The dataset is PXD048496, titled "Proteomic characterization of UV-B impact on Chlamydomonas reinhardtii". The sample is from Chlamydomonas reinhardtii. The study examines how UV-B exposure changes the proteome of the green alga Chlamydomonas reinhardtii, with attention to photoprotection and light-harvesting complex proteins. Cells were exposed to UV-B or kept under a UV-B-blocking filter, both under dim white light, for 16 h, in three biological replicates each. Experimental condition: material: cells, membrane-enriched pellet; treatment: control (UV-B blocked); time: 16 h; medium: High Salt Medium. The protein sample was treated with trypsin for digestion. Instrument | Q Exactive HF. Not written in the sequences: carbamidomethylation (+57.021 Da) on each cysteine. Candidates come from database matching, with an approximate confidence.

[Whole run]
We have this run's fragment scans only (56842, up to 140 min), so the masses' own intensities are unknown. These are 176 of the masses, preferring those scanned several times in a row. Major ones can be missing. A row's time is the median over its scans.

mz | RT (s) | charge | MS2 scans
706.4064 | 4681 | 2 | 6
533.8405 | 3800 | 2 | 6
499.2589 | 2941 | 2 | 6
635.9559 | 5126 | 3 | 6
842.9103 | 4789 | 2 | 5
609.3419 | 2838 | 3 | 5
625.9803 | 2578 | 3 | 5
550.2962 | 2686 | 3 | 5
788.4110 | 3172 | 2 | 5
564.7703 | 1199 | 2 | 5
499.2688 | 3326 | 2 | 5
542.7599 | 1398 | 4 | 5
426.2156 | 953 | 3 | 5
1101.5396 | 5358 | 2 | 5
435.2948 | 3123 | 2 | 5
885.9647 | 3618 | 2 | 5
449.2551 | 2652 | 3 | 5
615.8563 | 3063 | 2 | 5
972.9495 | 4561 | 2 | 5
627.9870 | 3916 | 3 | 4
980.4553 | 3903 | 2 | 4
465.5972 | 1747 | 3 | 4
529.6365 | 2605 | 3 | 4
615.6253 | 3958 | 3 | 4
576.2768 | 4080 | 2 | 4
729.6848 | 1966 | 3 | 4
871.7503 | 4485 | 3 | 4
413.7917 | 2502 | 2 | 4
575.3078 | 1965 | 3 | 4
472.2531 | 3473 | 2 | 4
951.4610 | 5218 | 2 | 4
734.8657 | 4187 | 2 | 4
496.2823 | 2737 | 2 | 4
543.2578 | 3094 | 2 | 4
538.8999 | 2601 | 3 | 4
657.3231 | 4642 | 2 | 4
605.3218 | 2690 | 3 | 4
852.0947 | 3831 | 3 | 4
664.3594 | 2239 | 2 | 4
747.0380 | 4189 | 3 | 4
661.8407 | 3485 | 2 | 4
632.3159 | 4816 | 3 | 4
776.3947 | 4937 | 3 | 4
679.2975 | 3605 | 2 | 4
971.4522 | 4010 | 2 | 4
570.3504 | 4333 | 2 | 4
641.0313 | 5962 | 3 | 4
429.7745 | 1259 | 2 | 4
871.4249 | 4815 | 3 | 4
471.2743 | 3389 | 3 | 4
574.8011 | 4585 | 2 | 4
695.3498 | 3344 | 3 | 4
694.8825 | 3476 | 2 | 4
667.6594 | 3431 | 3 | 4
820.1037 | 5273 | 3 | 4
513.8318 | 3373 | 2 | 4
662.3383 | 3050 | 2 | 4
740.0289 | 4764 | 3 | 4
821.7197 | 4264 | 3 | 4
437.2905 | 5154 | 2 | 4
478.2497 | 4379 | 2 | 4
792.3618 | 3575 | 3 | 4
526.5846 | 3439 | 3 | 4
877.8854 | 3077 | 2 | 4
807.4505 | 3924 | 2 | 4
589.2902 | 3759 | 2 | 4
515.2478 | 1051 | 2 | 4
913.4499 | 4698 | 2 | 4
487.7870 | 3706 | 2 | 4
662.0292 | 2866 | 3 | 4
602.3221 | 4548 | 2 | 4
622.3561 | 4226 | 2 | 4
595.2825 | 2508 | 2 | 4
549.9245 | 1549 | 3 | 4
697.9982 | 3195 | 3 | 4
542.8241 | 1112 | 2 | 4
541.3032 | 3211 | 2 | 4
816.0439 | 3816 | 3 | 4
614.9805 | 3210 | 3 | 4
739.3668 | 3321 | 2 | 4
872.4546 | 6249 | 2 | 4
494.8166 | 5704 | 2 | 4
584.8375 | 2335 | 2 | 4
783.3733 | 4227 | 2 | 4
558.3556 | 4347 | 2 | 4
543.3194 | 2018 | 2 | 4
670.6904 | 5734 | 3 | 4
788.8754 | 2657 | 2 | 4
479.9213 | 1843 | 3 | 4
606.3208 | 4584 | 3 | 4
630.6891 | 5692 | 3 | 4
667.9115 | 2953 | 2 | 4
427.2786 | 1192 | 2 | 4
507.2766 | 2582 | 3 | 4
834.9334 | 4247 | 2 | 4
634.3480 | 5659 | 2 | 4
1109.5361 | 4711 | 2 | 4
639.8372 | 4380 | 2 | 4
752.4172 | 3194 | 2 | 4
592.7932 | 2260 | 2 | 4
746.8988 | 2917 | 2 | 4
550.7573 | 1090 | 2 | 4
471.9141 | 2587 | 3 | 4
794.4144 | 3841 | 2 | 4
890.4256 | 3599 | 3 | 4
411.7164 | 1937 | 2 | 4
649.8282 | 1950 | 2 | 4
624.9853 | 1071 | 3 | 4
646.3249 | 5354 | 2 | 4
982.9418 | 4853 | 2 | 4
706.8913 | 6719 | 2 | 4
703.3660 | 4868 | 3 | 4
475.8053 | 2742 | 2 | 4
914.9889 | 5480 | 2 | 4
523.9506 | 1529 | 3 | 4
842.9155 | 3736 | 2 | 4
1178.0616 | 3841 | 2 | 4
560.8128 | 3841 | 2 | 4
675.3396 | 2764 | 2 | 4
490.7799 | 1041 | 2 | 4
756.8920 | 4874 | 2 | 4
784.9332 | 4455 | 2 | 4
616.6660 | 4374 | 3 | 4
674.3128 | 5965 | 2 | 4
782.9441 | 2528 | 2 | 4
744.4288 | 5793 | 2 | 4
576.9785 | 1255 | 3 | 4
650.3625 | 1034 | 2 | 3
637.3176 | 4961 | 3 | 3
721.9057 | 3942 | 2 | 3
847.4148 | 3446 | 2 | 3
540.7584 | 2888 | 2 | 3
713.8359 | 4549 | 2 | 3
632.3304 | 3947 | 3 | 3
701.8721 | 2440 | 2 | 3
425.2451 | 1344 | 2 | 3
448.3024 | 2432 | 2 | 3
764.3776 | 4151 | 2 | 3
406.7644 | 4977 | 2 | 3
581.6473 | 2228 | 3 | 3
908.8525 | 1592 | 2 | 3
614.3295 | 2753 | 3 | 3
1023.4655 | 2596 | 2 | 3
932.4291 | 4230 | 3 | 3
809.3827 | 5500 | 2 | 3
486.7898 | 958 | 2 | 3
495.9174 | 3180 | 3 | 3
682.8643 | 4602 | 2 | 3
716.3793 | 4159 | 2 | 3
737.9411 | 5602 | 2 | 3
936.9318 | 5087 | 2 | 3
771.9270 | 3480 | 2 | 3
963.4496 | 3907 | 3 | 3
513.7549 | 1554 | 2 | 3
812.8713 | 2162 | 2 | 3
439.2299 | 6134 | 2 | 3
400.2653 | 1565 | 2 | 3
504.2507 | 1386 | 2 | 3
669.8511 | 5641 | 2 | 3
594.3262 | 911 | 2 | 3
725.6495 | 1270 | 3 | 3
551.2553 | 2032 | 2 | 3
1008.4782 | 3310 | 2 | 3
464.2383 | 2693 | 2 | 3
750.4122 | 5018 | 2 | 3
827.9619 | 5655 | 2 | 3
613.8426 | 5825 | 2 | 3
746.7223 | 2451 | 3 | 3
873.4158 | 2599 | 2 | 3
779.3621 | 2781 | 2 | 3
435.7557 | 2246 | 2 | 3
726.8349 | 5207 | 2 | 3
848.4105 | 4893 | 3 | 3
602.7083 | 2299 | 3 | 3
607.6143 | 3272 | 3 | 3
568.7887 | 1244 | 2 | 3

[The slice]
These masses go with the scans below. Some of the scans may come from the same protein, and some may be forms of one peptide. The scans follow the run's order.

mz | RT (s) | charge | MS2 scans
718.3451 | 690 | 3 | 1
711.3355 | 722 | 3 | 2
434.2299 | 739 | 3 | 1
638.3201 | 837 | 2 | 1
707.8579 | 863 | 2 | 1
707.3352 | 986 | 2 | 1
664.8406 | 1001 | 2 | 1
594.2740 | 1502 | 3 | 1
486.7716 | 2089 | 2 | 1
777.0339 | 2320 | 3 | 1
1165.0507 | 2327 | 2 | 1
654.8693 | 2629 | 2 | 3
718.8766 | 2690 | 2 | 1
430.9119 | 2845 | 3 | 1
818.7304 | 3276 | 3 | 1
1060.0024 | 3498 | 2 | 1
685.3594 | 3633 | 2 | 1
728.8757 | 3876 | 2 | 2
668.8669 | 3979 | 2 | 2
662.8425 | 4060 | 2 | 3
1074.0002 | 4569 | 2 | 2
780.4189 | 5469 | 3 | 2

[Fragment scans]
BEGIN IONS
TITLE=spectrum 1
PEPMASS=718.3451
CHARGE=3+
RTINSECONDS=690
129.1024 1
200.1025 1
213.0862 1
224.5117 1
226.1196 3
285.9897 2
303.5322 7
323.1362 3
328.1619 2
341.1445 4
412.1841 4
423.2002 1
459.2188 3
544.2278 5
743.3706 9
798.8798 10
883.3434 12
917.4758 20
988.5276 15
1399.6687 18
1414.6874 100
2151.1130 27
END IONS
Putative IDs:
1) [Formyl]-SPQAQQAPAEEASGSQRPASK: 35%
Source protein: Protein kinase domain-containing protein (CHLRE_02g113600v5, A0A2K3E377), if the peptide is right
Identified fragments:
129.1024  y1-H2O
200.1025  internal QA
213.0862  b2
226.1196  internal PQ
323.1362  b3-H2O
328.1619  internal QAQ
341.1445  b3
412.1841  b4
743.3706  y15^2
798.8798  y16-NH3^2
917.4758  y9
1414.6874  y14

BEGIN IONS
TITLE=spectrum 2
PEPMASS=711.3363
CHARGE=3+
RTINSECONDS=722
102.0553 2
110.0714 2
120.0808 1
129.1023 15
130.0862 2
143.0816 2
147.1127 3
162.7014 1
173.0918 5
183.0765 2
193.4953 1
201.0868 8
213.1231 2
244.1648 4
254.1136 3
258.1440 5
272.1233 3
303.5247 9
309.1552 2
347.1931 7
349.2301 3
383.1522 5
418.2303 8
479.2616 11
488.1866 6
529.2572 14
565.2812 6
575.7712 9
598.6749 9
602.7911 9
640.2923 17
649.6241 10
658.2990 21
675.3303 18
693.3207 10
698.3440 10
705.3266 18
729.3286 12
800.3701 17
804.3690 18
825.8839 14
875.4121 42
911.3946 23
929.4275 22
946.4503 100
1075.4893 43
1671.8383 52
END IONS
Putative IDs:
1) EAAEKEAAEKEAAEQEAAEK: 99%
Source protein: Methionine synthase reductase (CHLRE_16g683550v5, A0A2K3CUX5)
Identified fragments:
102.0553  a1
129.1023  y1-H2O
130.0862  y1-NH3
143.0816  internal AA
147.1127  y1
173.0918  a2
183.0765  b2-H2O
201.0868  b2
254.1136  b3-H2O
258.1440  y2-H2O
272.1233  b3
347.1931  y3
383.1522  b4-H2O
418.2303  y4
529.2572  b5
640.2923  b6-H2O
658.2990  b6
675.3303  y6
693.3207  y13-H2O^2
705.3266  precursor-H2O^3
729.3286  b7
800.3701  b8
804.3690  y7
875.4121  y8
911.3946  b9-H2O
929.4275  b9
946.4503  y9
1075.4893  y10

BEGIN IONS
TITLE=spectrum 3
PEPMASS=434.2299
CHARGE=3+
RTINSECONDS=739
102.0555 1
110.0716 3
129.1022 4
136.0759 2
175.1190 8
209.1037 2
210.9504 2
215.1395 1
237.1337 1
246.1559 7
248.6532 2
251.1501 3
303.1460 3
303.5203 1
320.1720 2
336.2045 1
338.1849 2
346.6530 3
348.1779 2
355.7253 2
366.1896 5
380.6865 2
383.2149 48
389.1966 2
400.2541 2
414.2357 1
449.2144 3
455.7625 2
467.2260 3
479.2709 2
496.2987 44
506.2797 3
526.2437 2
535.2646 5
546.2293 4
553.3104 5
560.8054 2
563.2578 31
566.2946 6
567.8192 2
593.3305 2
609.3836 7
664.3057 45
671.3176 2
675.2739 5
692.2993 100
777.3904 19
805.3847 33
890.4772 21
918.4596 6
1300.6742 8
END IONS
Putative IDs:
1) YRENELLHAR: 99%
Source protein: Chlorophyll a-b binding protein, chloroplastic (lhcb5, Q9FEK6)
Identified fragments:
102.0555  immonium E
110.0716  immonium H
136.0759  immonium Y
175.1190  y1
209.1037  internal HA
246.1559  y2
248.6532  y4^2
251.1501  internal LH
303.1460  b2-NH3
320.1720  b2
346.6530  b5^2
366.1896  y3-NH3
383.2149  y3
449.2144  b3
479.2709  y4-NH3
496.2987  y4
535.2646  a4
546.2293  b4-NH3
563.2578  b4
609.3836  y5
664.3057  a5
675.2739  b5-NH3
692.2993  b5
777.3904  a6
805.3847  b6
890.4772  a7
918.4596  b7
1300.6742  precursor

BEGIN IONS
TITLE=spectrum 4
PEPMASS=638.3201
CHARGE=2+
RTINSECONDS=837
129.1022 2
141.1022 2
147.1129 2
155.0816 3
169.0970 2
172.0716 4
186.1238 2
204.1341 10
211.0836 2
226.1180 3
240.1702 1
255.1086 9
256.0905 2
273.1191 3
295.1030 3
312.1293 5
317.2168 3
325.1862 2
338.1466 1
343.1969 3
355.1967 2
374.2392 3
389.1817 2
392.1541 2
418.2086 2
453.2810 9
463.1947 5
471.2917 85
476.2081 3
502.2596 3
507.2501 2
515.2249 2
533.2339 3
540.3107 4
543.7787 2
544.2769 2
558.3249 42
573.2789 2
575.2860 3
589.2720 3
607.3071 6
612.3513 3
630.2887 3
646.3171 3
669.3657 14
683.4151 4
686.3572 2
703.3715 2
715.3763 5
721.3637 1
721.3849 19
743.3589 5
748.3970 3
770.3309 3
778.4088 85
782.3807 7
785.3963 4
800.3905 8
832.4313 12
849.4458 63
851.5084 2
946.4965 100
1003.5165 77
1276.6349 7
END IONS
Putative IDs:
1) NGTGPAGYSPGIGK: 99%
Source protein: Chlorophyll a-b binding protein, chloroplastic (lhcb5, Q9FEK6)
Identified fragments:
129.1022  y1-H2O
141.1022  internal PA-CO
147.1129  y1
155.0816  internal GP
169.0970  internal PA
172.0716  b2
186.1238  y2-H2O
204.1341  y2
226.1180  internal GPA
255.1086  b3-H2O
256.0905  b3-NH3
273.1191  b3
312.1293  b4-H2O
317.2168  y3
325.1862  internal PGIG
355.1967  internal SPGI
374.2392  y4
389.1817  internal PAGY
471.2917  y5
502.2596  y11^2
540.3107  y6-H2O
543.7787  y12-H2O^2
544.2769  y12-NH3^2
558.3249  y6
703.3715  y7-H2O
721.3849  y7
778.4088  y8
849.4458  y9
946.4965  y10
1003.5165  y11

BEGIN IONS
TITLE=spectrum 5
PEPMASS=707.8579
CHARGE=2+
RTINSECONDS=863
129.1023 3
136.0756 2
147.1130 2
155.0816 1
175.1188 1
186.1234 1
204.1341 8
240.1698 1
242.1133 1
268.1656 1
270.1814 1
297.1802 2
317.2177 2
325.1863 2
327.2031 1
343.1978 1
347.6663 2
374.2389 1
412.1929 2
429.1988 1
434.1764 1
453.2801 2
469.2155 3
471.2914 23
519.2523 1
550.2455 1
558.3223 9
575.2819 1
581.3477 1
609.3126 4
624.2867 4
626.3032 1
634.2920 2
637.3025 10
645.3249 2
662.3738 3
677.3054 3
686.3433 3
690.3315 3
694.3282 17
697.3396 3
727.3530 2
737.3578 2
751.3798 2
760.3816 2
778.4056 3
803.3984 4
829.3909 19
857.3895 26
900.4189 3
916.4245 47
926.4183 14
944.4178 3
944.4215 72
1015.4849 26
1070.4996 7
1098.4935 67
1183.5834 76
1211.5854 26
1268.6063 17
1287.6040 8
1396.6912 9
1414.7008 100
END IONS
Against scan 4, the neutral mass is about 139.08 Da heavier. The peaks in common include that scan's y1, y2, y3, y4, y5, y6 and y8. Shifted by that mass: scan 4's b3 to 412.1929 (b4 here).
Putative IDs:
1) RN[Ammonia-loss]GTGPAGYSPGIGK: 70%
Source protein: Chlorophyll a-b binding protein, chloroplastic (lhcb5, Q9FEK6), if the peptide is right
Identified fragments:
129.1023  y1-H2O
136.0756  immonium Y
147.1130  y1
155.0816  internal GP
186.1234  y2-H2O
204.1341  y2
242.1133  internal SPG
268.1656  internal PGI
317.2177  y3
325.1863  internal PGIG
347.6663  b8^2
374.2389  y4
412.1929  b4
429.1988  b9^2
469.2155  b5
471.2914  y5
558.3223  y6
609.3126  a7
637.3025  b7
677.3054  b8-NH3
694.3282  b8
778.4056  y8
829.3909  a9
857.3895  b9
916.4245  a10
926.4183  b10-H2O
944.4215  b10
1070.4996  a12
1098.4935  b12
1183.5834  a13
1211.5854  b13
1268.6063  b14
1414.7008  precursor

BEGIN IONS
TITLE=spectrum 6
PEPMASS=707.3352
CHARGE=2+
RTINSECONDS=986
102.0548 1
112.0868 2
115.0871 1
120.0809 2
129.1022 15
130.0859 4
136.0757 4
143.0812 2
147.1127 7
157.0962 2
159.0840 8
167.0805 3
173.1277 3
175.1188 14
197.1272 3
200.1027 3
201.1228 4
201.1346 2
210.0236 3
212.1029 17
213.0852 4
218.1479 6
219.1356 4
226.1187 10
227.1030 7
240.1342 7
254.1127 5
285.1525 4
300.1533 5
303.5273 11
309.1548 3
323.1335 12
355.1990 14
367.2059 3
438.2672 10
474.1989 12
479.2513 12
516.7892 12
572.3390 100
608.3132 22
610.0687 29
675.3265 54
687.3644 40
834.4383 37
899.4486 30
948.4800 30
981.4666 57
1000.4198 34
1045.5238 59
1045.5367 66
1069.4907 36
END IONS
Putative IDs:
1) [Gln->pyro-Glu]-QAADPNFDPEKAK: 99%
Source protein: RRM domain-containing protein (CHLRE_12g546700v5, A0A2K3D6H8)
Identified fragments:
102.0548  immonium E
120.0809  immonium F
129.1022  y1-H2O
130.0859  y1-NH3
147.1127  y1
201.1228  y2-NH3
218.1479  y2
226.1187  a3
254.1127  b3
355.1990  internal PEK
474.1989  internal DPNF
572.3390  y5
687.3644  y6
834.4383  y7
948.4800  y8
1045.5367  y9

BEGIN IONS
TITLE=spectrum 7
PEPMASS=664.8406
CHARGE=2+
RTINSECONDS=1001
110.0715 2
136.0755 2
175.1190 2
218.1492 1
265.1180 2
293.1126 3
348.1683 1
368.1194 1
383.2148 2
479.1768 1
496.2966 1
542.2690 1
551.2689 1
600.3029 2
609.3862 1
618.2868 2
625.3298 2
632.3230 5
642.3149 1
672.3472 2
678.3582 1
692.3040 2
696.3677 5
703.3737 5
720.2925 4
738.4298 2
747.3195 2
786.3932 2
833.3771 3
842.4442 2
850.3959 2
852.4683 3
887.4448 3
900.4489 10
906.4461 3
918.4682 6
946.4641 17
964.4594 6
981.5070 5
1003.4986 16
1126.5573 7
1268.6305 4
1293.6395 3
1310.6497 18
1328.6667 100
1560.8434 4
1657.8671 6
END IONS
Relative to scan 3, the neutral mass is about 28.00 Da heavier. Shared peaks include scan 3's y1, y3, y4 and y5. Moved by the same mass: that scan's b2 to 348.1683, b5 to 720.2925, b6 to 833.3771, b7 to 946.4641.
Putative IDs:
1) [Formyl]-YRENELLHAR: 80%
Source protein: Chlorophyll a-b binding protein, chloroplastic (lhcb5, Q9FEK6), if the peptide is right
Identified fragments:
110.0715  immonium H
136.0755  immonium Y
175.1190  y1
348.1683  b2
383.2148  y3
496.2966  y4
542.2690  b8^2
609.3862  y5
692.3040  a5
720.2925  b5
738.4298  y6
833.3771  b6
852.4683  y7
918.4682  a7
946.4641  b7
981.5070  y8
1328.6667  precursor

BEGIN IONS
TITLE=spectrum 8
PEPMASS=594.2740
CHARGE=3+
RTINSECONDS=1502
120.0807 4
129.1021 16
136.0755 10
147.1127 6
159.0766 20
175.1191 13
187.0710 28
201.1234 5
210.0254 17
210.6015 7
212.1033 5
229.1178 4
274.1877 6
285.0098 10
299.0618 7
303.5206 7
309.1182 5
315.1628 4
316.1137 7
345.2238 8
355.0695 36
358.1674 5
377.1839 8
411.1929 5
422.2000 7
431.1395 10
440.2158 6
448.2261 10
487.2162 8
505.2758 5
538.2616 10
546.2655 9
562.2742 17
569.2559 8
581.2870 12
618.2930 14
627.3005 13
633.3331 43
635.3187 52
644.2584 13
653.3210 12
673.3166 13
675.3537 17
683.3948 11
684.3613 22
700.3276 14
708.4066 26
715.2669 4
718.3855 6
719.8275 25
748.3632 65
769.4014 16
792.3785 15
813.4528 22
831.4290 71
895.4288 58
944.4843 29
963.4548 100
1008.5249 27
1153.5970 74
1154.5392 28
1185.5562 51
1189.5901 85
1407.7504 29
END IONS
Putative IDs:
1) DAGVGEEDLFDM[Oxidation]NKPK: 99%
Source protein: ATP-dependent Clp protease proteolytic subunit (CHLRE_14g619100v5, A0A2K3CXW8)
Identified fragments:
120.0807  immonium F
129.1021  y1-H2O
147.1127  y1
159.0766  a2
187.0710  b2
316.1137  internal GEE
431.1395  internal GEED
448.2261  y7^2
562.2742  y9^2
618.2930  y10-NH3^2
633.3331  y5
684.3613  y6-CH4SO
719.8275  y12^2
748.3632  y6
831.4290  y7-CH4SO
895.4288  y7
1008.5249  y8

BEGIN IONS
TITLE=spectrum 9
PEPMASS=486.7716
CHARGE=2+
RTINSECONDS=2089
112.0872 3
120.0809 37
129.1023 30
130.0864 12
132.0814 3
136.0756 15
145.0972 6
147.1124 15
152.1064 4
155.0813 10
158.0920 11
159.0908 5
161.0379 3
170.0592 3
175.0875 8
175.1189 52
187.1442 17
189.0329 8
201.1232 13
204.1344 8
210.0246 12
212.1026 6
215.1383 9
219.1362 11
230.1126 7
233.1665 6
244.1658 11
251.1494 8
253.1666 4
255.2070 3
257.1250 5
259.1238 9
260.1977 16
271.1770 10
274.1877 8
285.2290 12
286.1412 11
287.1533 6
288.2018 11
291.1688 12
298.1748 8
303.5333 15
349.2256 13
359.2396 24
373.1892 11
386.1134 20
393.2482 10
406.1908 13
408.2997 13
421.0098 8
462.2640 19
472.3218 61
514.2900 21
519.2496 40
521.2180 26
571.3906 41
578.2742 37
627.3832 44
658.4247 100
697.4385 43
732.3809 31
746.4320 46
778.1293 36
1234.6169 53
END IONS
Putative IDs: unassigned

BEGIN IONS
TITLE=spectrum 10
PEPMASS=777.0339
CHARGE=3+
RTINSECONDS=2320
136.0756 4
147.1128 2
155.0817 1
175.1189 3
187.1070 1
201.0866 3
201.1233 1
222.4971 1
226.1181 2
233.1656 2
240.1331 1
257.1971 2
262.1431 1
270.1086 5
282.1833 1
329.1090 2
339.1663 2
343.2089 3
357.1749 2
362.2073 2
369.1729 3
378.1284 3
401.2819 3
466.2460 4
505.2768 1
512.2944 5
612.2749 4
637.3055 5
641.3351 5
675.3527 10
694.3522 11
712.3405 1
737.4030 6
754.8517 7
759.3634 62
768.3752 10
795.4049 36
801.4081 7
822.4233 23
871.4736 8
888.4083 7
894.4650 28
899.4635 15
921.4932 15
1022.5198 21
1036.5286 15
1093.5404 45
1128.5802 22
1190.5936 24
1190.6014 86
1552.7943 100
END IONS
Putative IDs:
1) LFGDASDASSPASTGAVTVEYQR: 90%
Source protein: Uncharacterized protein (CHLRE_06g251150v5, A8HYP8)
Identified fragments:
136.0756  immonium Y
175.1189  y1
233.1656  a2
339.1663  y5-NH3^2
357.1749  internal PAST
466.2460  y3
641.3351  y12^2
694.3522  y5
768.3752  y15-NH3^2
795.4049  y6
894.4650  y7
1022.5198  y9

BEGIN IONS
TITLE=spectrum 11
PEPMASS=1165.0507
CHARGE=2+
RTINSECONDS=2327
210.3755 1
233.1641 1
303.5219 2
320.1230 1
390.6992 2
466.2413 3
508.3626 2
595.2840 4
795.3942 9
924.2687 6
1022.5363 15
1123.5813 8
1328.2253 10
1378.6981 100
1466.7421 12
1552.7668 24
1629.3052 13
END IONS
Same neutral mass as scan 10, at another charge and at about the same time. The peaks in common include scan 10's y3, y6 and y9.
Putative IDs:
1) LFGDASDASSPASTGAVTVEYQR: 90%
Source protein: Uncharacterized protein (CHLRE_06g251150v5, A8HYP8)
Identified fragments:
233.1641  a2
320.1230  internal FGD
466.2413  y3
595.2840  y4
795.3942  y6
1022.5363  y9
1123.5813  y10
1378.6981  y13
1552.7668  y15

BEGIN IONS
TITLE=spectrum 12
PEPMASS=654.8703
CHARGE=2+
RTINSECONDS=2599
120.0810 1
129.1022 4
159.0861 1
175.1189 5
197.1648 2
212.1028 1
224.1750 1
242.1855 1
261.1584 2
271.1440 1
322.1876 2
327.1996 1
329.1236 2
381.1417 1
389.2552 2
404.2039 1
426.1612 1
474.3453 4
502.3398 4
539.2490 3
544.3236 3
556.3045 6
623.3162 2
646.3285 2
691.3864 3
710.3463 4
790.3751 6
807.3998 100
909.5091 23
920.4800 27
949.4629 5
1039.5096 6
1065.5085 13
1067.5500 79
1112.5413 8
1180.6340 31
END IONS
Putative IDs:
1) KLFLPSGLYDR: 99%
Source protein: Chlorophyll a-b binding protein, chloroplastic (lhcb5, Q9FEK6)
Identified fragments:
120.0810  immonium F
175.1189  y1
224.1750  b2-H2O
242.1855  b2
261.1584  internal LF
389.2552  b3
404.2039  y7^2
474.3453  a4
502.3398  b4
623.3162  y5
710.3463  y6
790.3751  y7-NH3
807.3998  y7
920.4800  y8
1067.5500  y9
1180.6340  y10

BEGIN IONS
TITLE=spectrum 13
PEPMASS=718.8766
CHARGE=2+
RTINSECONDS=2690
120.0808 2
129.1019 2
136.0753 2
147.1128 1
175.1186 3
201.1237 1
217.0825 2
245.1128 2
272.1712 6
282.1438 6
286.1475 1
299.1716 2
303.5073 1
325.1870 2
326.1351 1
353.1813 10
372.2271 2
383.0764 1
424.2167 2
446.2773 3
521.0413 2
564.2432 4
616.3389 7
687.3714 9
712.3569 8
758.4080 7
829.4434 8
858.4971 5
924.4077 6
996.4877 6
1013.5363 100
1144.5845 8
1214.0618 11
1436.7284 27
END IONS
Putative IDs:
1) [Gln->pyro-Glu]-QAVAAPSAAAAAIEGR: 99%
Source protein: galactinol--sucrose galactosyltransferase (CHLRE_16g666334v5, A0A2K3CTW5)
Identified fragments:
175.1186  y1
282.1438  b3
325.1870  a4
353.1813  b4
424.2167  b5
616.3389  y6
687.3714  y7
758.4080  y8
829.4434  y9
1013.5363  y11

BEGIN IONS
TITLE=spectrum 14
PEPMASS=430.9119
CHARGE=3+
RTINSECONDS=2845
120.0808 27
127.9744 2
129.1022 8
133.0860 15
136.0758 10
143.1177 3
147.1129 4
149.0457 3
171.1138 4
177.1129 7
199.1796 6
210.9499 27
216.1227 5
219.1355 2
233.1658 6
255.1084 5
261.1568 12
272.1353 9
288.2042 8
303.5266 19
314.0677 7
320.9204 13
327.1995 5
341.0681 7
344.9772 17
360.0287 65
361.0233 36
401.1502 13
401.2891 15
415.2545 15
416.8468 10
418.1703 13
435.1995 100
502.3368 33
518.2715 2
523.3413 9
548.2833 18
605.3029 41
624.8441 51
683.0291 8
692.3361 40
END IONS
Compared with scan 12, the neutral mass is about 18.01 Da lighter. Recurring here: that scan's b4. Moved by the same mass: scan 12's y5 to 605.3029, y6 to 692.3361.
Putative IDs:
1) KLFLPSGLYD[Dehydrated]R: 85%
Source protein: Chlorophyll a-b binding protein, chloroplastic (lhcb5, Q9FEK6)
Identified fragments:
120.0808  immonium F
136.0758  immonium Y
143.1177  internal GL-CO
171.1138  internal GL
255.1084  y2-NH3
272.1353  y2
418.1703  y3-NH3
435.1995  y3
502.3368  b4
548.2833  y4
605.3029  y5
692.3361  y6

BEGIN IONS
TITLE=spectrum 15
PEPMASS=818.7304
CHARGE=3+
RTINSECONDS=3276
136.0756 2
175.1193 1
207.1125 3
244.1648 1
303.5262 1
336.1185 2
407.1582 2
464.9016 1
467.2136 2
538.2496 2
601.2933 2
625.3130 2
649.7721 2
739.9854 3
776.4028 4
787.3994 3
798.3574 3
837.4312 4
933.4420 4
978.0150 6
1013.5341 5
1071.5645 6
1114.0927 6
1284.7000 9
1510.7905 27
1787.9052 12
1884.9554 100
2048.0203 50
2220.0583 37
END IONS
Putative IDs:
1) AYGDYPNYPEGRPLFLPEAER: 99%
Source protein: ATP-dependent Clp protease proteolytic subunit (CHLRE_14g619100v5, A0A2K3CXW8)
Identified fragments:
136.0756  immonium Y
175.1193  y1
207.1125  a2
336.1185  internal YGD
407.1582  b4
601.2933  y5
837.4312  y14^2
1071.5645  y9
1284.7000  y11
1510.7905  y13
1787.9052  y15
1884.9554  y16
2048.0203  y17
2220.0583  y19

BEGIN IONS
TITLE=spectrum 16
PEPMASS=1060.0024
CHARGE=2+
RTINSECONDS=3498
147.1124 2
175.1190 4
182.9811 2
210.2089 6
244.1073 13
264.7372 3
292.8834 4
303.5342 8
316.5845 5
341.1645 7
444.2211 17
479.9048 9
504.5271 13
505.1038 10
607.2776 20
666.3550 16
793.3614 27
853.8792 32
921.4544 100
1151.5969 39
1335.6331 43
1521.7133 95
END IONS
Putative IDs:
1) GWLGGQGGAADLDKWYGPDR: 90%
Source protein: Chlorophyll a-b binding protein, chloroplastic (lhcb5, Q9FEK6)
Identified fragments:
175.1190  y1
244.1073  b2
444.2211  y4
607.2776  y5
793.3614  y6
921.4544  y7
1335.6331  y11

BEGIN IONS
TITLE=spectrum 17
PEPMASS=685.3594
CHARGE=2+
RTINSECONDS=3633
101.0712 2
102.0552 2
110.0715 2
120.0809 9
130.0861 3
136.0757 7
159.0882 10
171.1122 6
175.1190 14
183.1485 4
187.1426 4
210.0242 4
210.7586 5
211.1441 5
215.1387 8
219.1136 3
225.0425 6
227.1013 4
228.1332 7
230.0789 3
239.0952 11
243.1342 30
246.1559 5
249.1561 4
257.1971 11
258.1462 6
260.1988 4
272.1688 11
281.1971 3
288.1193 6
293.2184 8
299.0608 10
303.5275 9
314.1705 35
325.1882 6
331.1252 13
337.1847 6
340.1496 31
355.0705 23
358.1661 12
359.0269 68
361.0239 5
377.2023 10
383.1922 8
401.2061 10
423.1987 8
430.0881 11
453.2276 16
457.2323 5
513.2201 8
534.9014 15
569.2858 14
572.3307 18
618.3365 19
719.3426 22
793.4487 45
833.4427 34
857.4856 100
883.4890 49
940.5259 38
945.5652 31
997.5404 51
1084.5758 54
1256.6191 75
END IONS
Putative IDs:
1) IGDGSFSTVFLAR: 98%
Source protein: non-specific serine/threonine protein kinase (CHLRE_11g467568v5, A0A2K3D7A2)
Identified fragments:
120.0809  immonium F
171.1122  b2
175.1190  y1
230.0789  internal GDG
246.1559  y2
258.1462  a3
793.4487  y7
940.5259  y8
1084.5758  y10
1256.6191  y12

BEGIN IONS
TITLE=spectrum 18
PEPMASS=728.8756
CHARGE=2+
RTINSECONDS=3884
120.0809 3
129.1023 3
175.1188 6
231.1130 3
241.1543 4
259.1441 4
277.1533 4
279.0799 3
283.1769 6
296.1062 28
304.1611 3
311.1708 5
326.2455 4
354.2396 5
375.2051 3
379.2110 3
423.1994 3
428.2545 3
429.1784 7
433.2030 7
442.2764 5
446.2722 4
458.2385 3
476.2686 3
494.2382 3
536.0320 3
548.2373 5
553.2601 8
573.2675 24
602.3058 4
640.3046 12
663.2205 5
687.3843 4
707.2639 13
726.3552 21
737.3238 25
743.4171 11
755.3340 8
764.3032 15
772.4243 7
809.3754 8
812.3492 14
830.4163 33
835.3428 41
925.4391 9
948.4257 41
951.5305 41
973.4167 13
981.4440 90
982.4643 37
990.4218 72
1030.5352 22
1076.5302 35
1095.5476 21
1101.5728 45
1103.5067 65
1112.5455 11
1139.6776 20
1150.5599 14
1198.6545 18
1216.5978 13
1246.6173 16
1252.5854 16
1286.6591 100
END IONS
Putative IDs:
1) FTLLGLGDSNYTR: 90%
Source protein: Methionine synthase reductase (CHLRE_16g683550v5, A0A2K3CUX5)
Identified fragments:
120.0809  immonium F
175.1188  y1
231.1130  b2-H2O
259.1441  y2-NH3
640.3046  y5
737.3238  y6-H2O
755.3340  y6
812.3492  y7
925.4391  y8
982.4643  y9
1095.5476  y10
Another precursor seems to contribute: CYPGGVFDPLKLASEDEER, charge 3, m/z 728.01; its peaks: y2 304.1611, y3 433.2030, y6 764.3032, y7 835.3428, y8 948.4257, y9 1076.5302, y11 1286.6591

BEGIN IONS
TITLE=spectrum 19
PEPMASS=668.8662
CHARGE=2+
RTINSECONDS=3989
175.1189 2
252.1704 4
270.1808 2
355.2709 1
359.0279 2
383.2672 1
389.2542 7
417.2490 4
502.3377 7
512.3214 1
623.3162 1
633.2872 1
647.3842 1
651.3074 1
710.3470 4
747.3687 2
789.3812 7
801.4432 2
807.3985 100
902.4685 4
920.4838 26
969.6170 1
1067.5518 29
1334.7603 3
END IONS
Against scan 12, this peptide measures about 27.99 Da heavier. Recurring here: that scan's y1, y5, y6, y7, y8 and y9. Moved by the same mass: scan 12's b2 to 270.1808, b3 to 417.2490.
Putative IDs:
1) [Formyl]-KLFLPSGLYDR: 70%
2) K[Formyl]LFLPSGLYDR: 20%
Source protein: Chlorophyll a-b binding protein, chloroplastic (lhcb5, Q9FEK6)
Identified fragments under the best match:
175.1189  y1
252.1704  b2-H2O
270.1808  b2
389.2542  a3
417.2490  b3
512.3214  b4-H2O
623.3162  y5
633.2872  internal PSGLYD
710.3470  y6
789.3812  y7-H2O
807.3985  y7
902.4685  y8-H2O
920.4838  y8
1067.5518  y9

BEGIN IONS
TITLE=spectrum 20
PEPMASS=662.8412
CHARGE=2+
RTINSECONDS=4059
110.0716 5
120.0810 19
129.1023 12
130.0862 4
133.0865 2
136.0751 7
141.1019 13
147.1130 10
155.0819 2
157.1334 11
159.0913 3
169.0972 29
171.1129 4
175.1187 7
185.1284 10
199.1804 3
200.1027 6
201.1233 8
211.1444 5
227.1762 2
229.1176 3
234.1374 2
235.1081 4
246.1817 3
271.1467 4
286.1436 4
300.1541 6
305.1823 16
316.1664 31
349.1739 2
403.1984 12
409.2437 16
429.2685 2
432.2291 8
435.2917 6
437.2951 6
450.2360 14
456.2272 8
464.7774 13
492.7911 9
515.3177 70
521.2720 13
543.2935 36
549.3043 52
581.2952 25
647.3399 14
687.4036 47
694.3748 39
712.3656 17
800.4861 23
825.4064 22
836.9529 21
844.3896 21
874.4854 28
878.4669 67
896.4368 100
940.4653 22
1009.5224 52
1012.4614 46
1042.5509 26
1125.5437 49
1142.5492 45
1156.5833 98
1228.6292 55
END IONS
Putative IDs:
1) PAFLSDIGDYVK: 99%
Source protein: LrgB-like protein (CHLRE_09g394850v5, A0A2K3DD95)
Identified fragments:
120.0810  immonium F
129.1023  y1-H2O
130.0862  y1-NH3
136.0751  immonium Y
141.1019  a2
147.1130  y1
169.0972  b2
246.1817  y2
316.1664  b3
409.2437  y3
581.2952  y5
694.3748  y6
896.4368  y8
1009.5224  y9
1156.5833  y10

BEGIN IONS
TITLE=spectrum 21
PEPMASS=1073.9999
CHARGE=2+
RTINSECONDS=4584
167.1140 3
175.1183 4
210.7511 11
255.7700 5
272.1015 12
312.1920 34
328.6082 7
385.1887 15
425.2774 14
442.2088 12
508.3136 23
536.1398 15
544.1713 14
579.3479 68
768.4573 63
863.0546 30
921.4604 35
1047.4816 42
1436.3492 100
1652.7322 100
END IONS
Putative IDs:
1) [Formyl]-GWLGGQGGAADLDKWYGPDR: 40%
Source protein: Chlorophyll a-b binding protein, chloroplastic (lhcb5, Q9FEK6), if the peptide is right
Identified fragments:
175.1183  y1
272.1015  b2
385.1887  b3
442.2088  b4
921.4604  y7

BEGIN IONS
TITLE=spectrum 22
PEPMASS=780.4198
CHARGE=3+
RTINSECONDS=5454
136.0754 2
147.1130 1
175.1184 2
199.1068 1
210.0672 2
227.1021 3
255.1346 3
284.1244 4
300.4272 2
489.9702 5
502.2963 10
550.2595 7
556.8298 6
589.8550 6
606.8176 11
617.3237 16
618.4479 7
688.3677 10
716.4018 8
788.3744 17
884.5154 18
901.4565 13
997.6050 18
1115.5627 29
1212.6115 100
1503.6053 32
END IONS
Putative IDs:
1) WAM[Oxidation]LAAAGILIPEGLQAN[Deamidated]GANIK: 90%
Source protein: Chlorophyll a-b binding protein, chloroplastic (lhcb5, Q9FEK6)
Identified fragments:
147.1130  y1
199.1068  internal PE-CO
227.1021  internal PE
284.1244  internal PEG
502.2963  y5
606.8176  y12^2
617.3237  y6
688.3677  y7
788.3744  b8
901.4565  b9
1115.5627  y11
1212.6115  y12

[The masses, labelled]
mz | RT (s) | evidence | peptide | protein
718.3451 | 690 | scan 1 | [Formyl]-SPQAQQAPAEEASGSQRPASK (only a guess) | Protein kinase domain-containing protein (A0A2K3E377), if the peptide is right
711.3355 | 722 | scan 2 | EAAEKEAAEKEAAEQEAAEK | Methionine synthase reductase (A0A2K3CUX5)
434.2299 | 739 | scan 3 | YRENELLHAR | lhcb5
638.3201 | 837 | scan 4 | NGTGPAGYSPGIGK | lhcb5
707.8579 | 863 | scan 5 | RN[Ammonia-loss]GTGPAGYSPGIGK (uncertain) | lhcb5, if the peptide is right
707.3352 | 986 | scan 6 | [Gln->pyro-Glu]-QAADPNFDPEKAK | RRM domain-containing protein (A0A2K3D6H8)
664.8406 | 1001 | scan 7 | [Formyl]-YRENELLHAR (uncertain) | lhcb5, if the peptide is right
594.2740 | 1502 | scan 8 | DAGVGEEDLFDM[Oxidation]NKPK | ATP-dependent Clp protease proteolytic subunit (A0A2K3CXW8)
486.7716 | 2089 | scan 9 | no label | -
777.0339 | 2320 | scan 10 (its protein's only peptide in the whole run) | LFGDASDASSPASTGAVTVEYQR | Uncharacterized protein (A8HYP8) (rests on one peptide)
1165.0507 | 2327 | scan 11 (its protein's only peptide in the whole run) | LFGDASDASSPASTGAVTVEYQR | Uncharacterized protein (A8HYP8) (rests on one peptide)
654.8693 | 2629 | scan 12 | KLFLPSGLYDR | lhcb5
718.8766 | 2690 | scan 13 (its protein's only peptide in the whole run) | [Gln->pyro-Glu]-QAVAAPSAAAAAIEGR | galactinol--sucrose galactosyltransferase (A0A2K3CTW5) (rests on one peptide)
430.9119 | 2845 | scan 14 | KLFLPSGLYD[Dehydrated]R | lhcb5
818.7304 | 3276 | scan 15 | AYGDYPNYPEGRPLFLPEAER | ATP-dependent Clp protease proteolytic subunit (A0A2K3CXW8)
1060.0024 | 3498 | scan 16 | GWLGGQGGAADLDKWYGPDR | lhcb5
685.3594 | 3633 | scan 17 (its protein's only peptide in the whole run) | IGDGSFSTVFLAR | non-specific serine/threonine protein kinase (A0A2K3D7A2) (rests on one peptide)
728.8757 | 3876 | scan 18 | FTLLGLGDSNYTR | Methionine synthase reductase (A0A2K3CUX5)
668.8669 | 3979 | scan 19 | [Formyl]-KLFLPSGLYDR (site uncertain) | lhcb5
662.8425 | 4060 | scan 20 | PAFLSDIGDYVK | LrgB-like protein (A0A2K3DD95)
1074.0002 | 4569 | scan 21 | [Formyl]-GWLGGQGGAADLDKWYGPDR (only a guess) | lhcb5, if the peptide is right
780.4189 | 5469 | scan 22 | WAM[Oxidation]LAAAGILIPEGLQAN[Deamidated]GANIK | lhcb5

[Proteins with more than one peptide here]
- Scans 2 and 18: 2 peptides of Methionine synthase reductase (CHLRE_16g683550v5, A0A2K3CUX5). These scans cover residues 199-211 and 1004-1023 of its 1772 residues.
- Scans 3, 4, 12, 14, 16, 19 and 22: 5 peptides of Chlorophyll a-b binding protein, chloroplastic (lhcb5, Q9FEK6). These scans cover residues 38-68, 100-132 and 185-198 of its 289 residues. Scans 5, 7 and 21 may belong here too.
- Scans 8 and 15: 2 peptides of ATP-dependent Clp protease proteolytic subunit (CHLRE_14g619100v5, A0A2K3CXW8). These scans cover residues 166-186 and 390-405 of its 411 residues.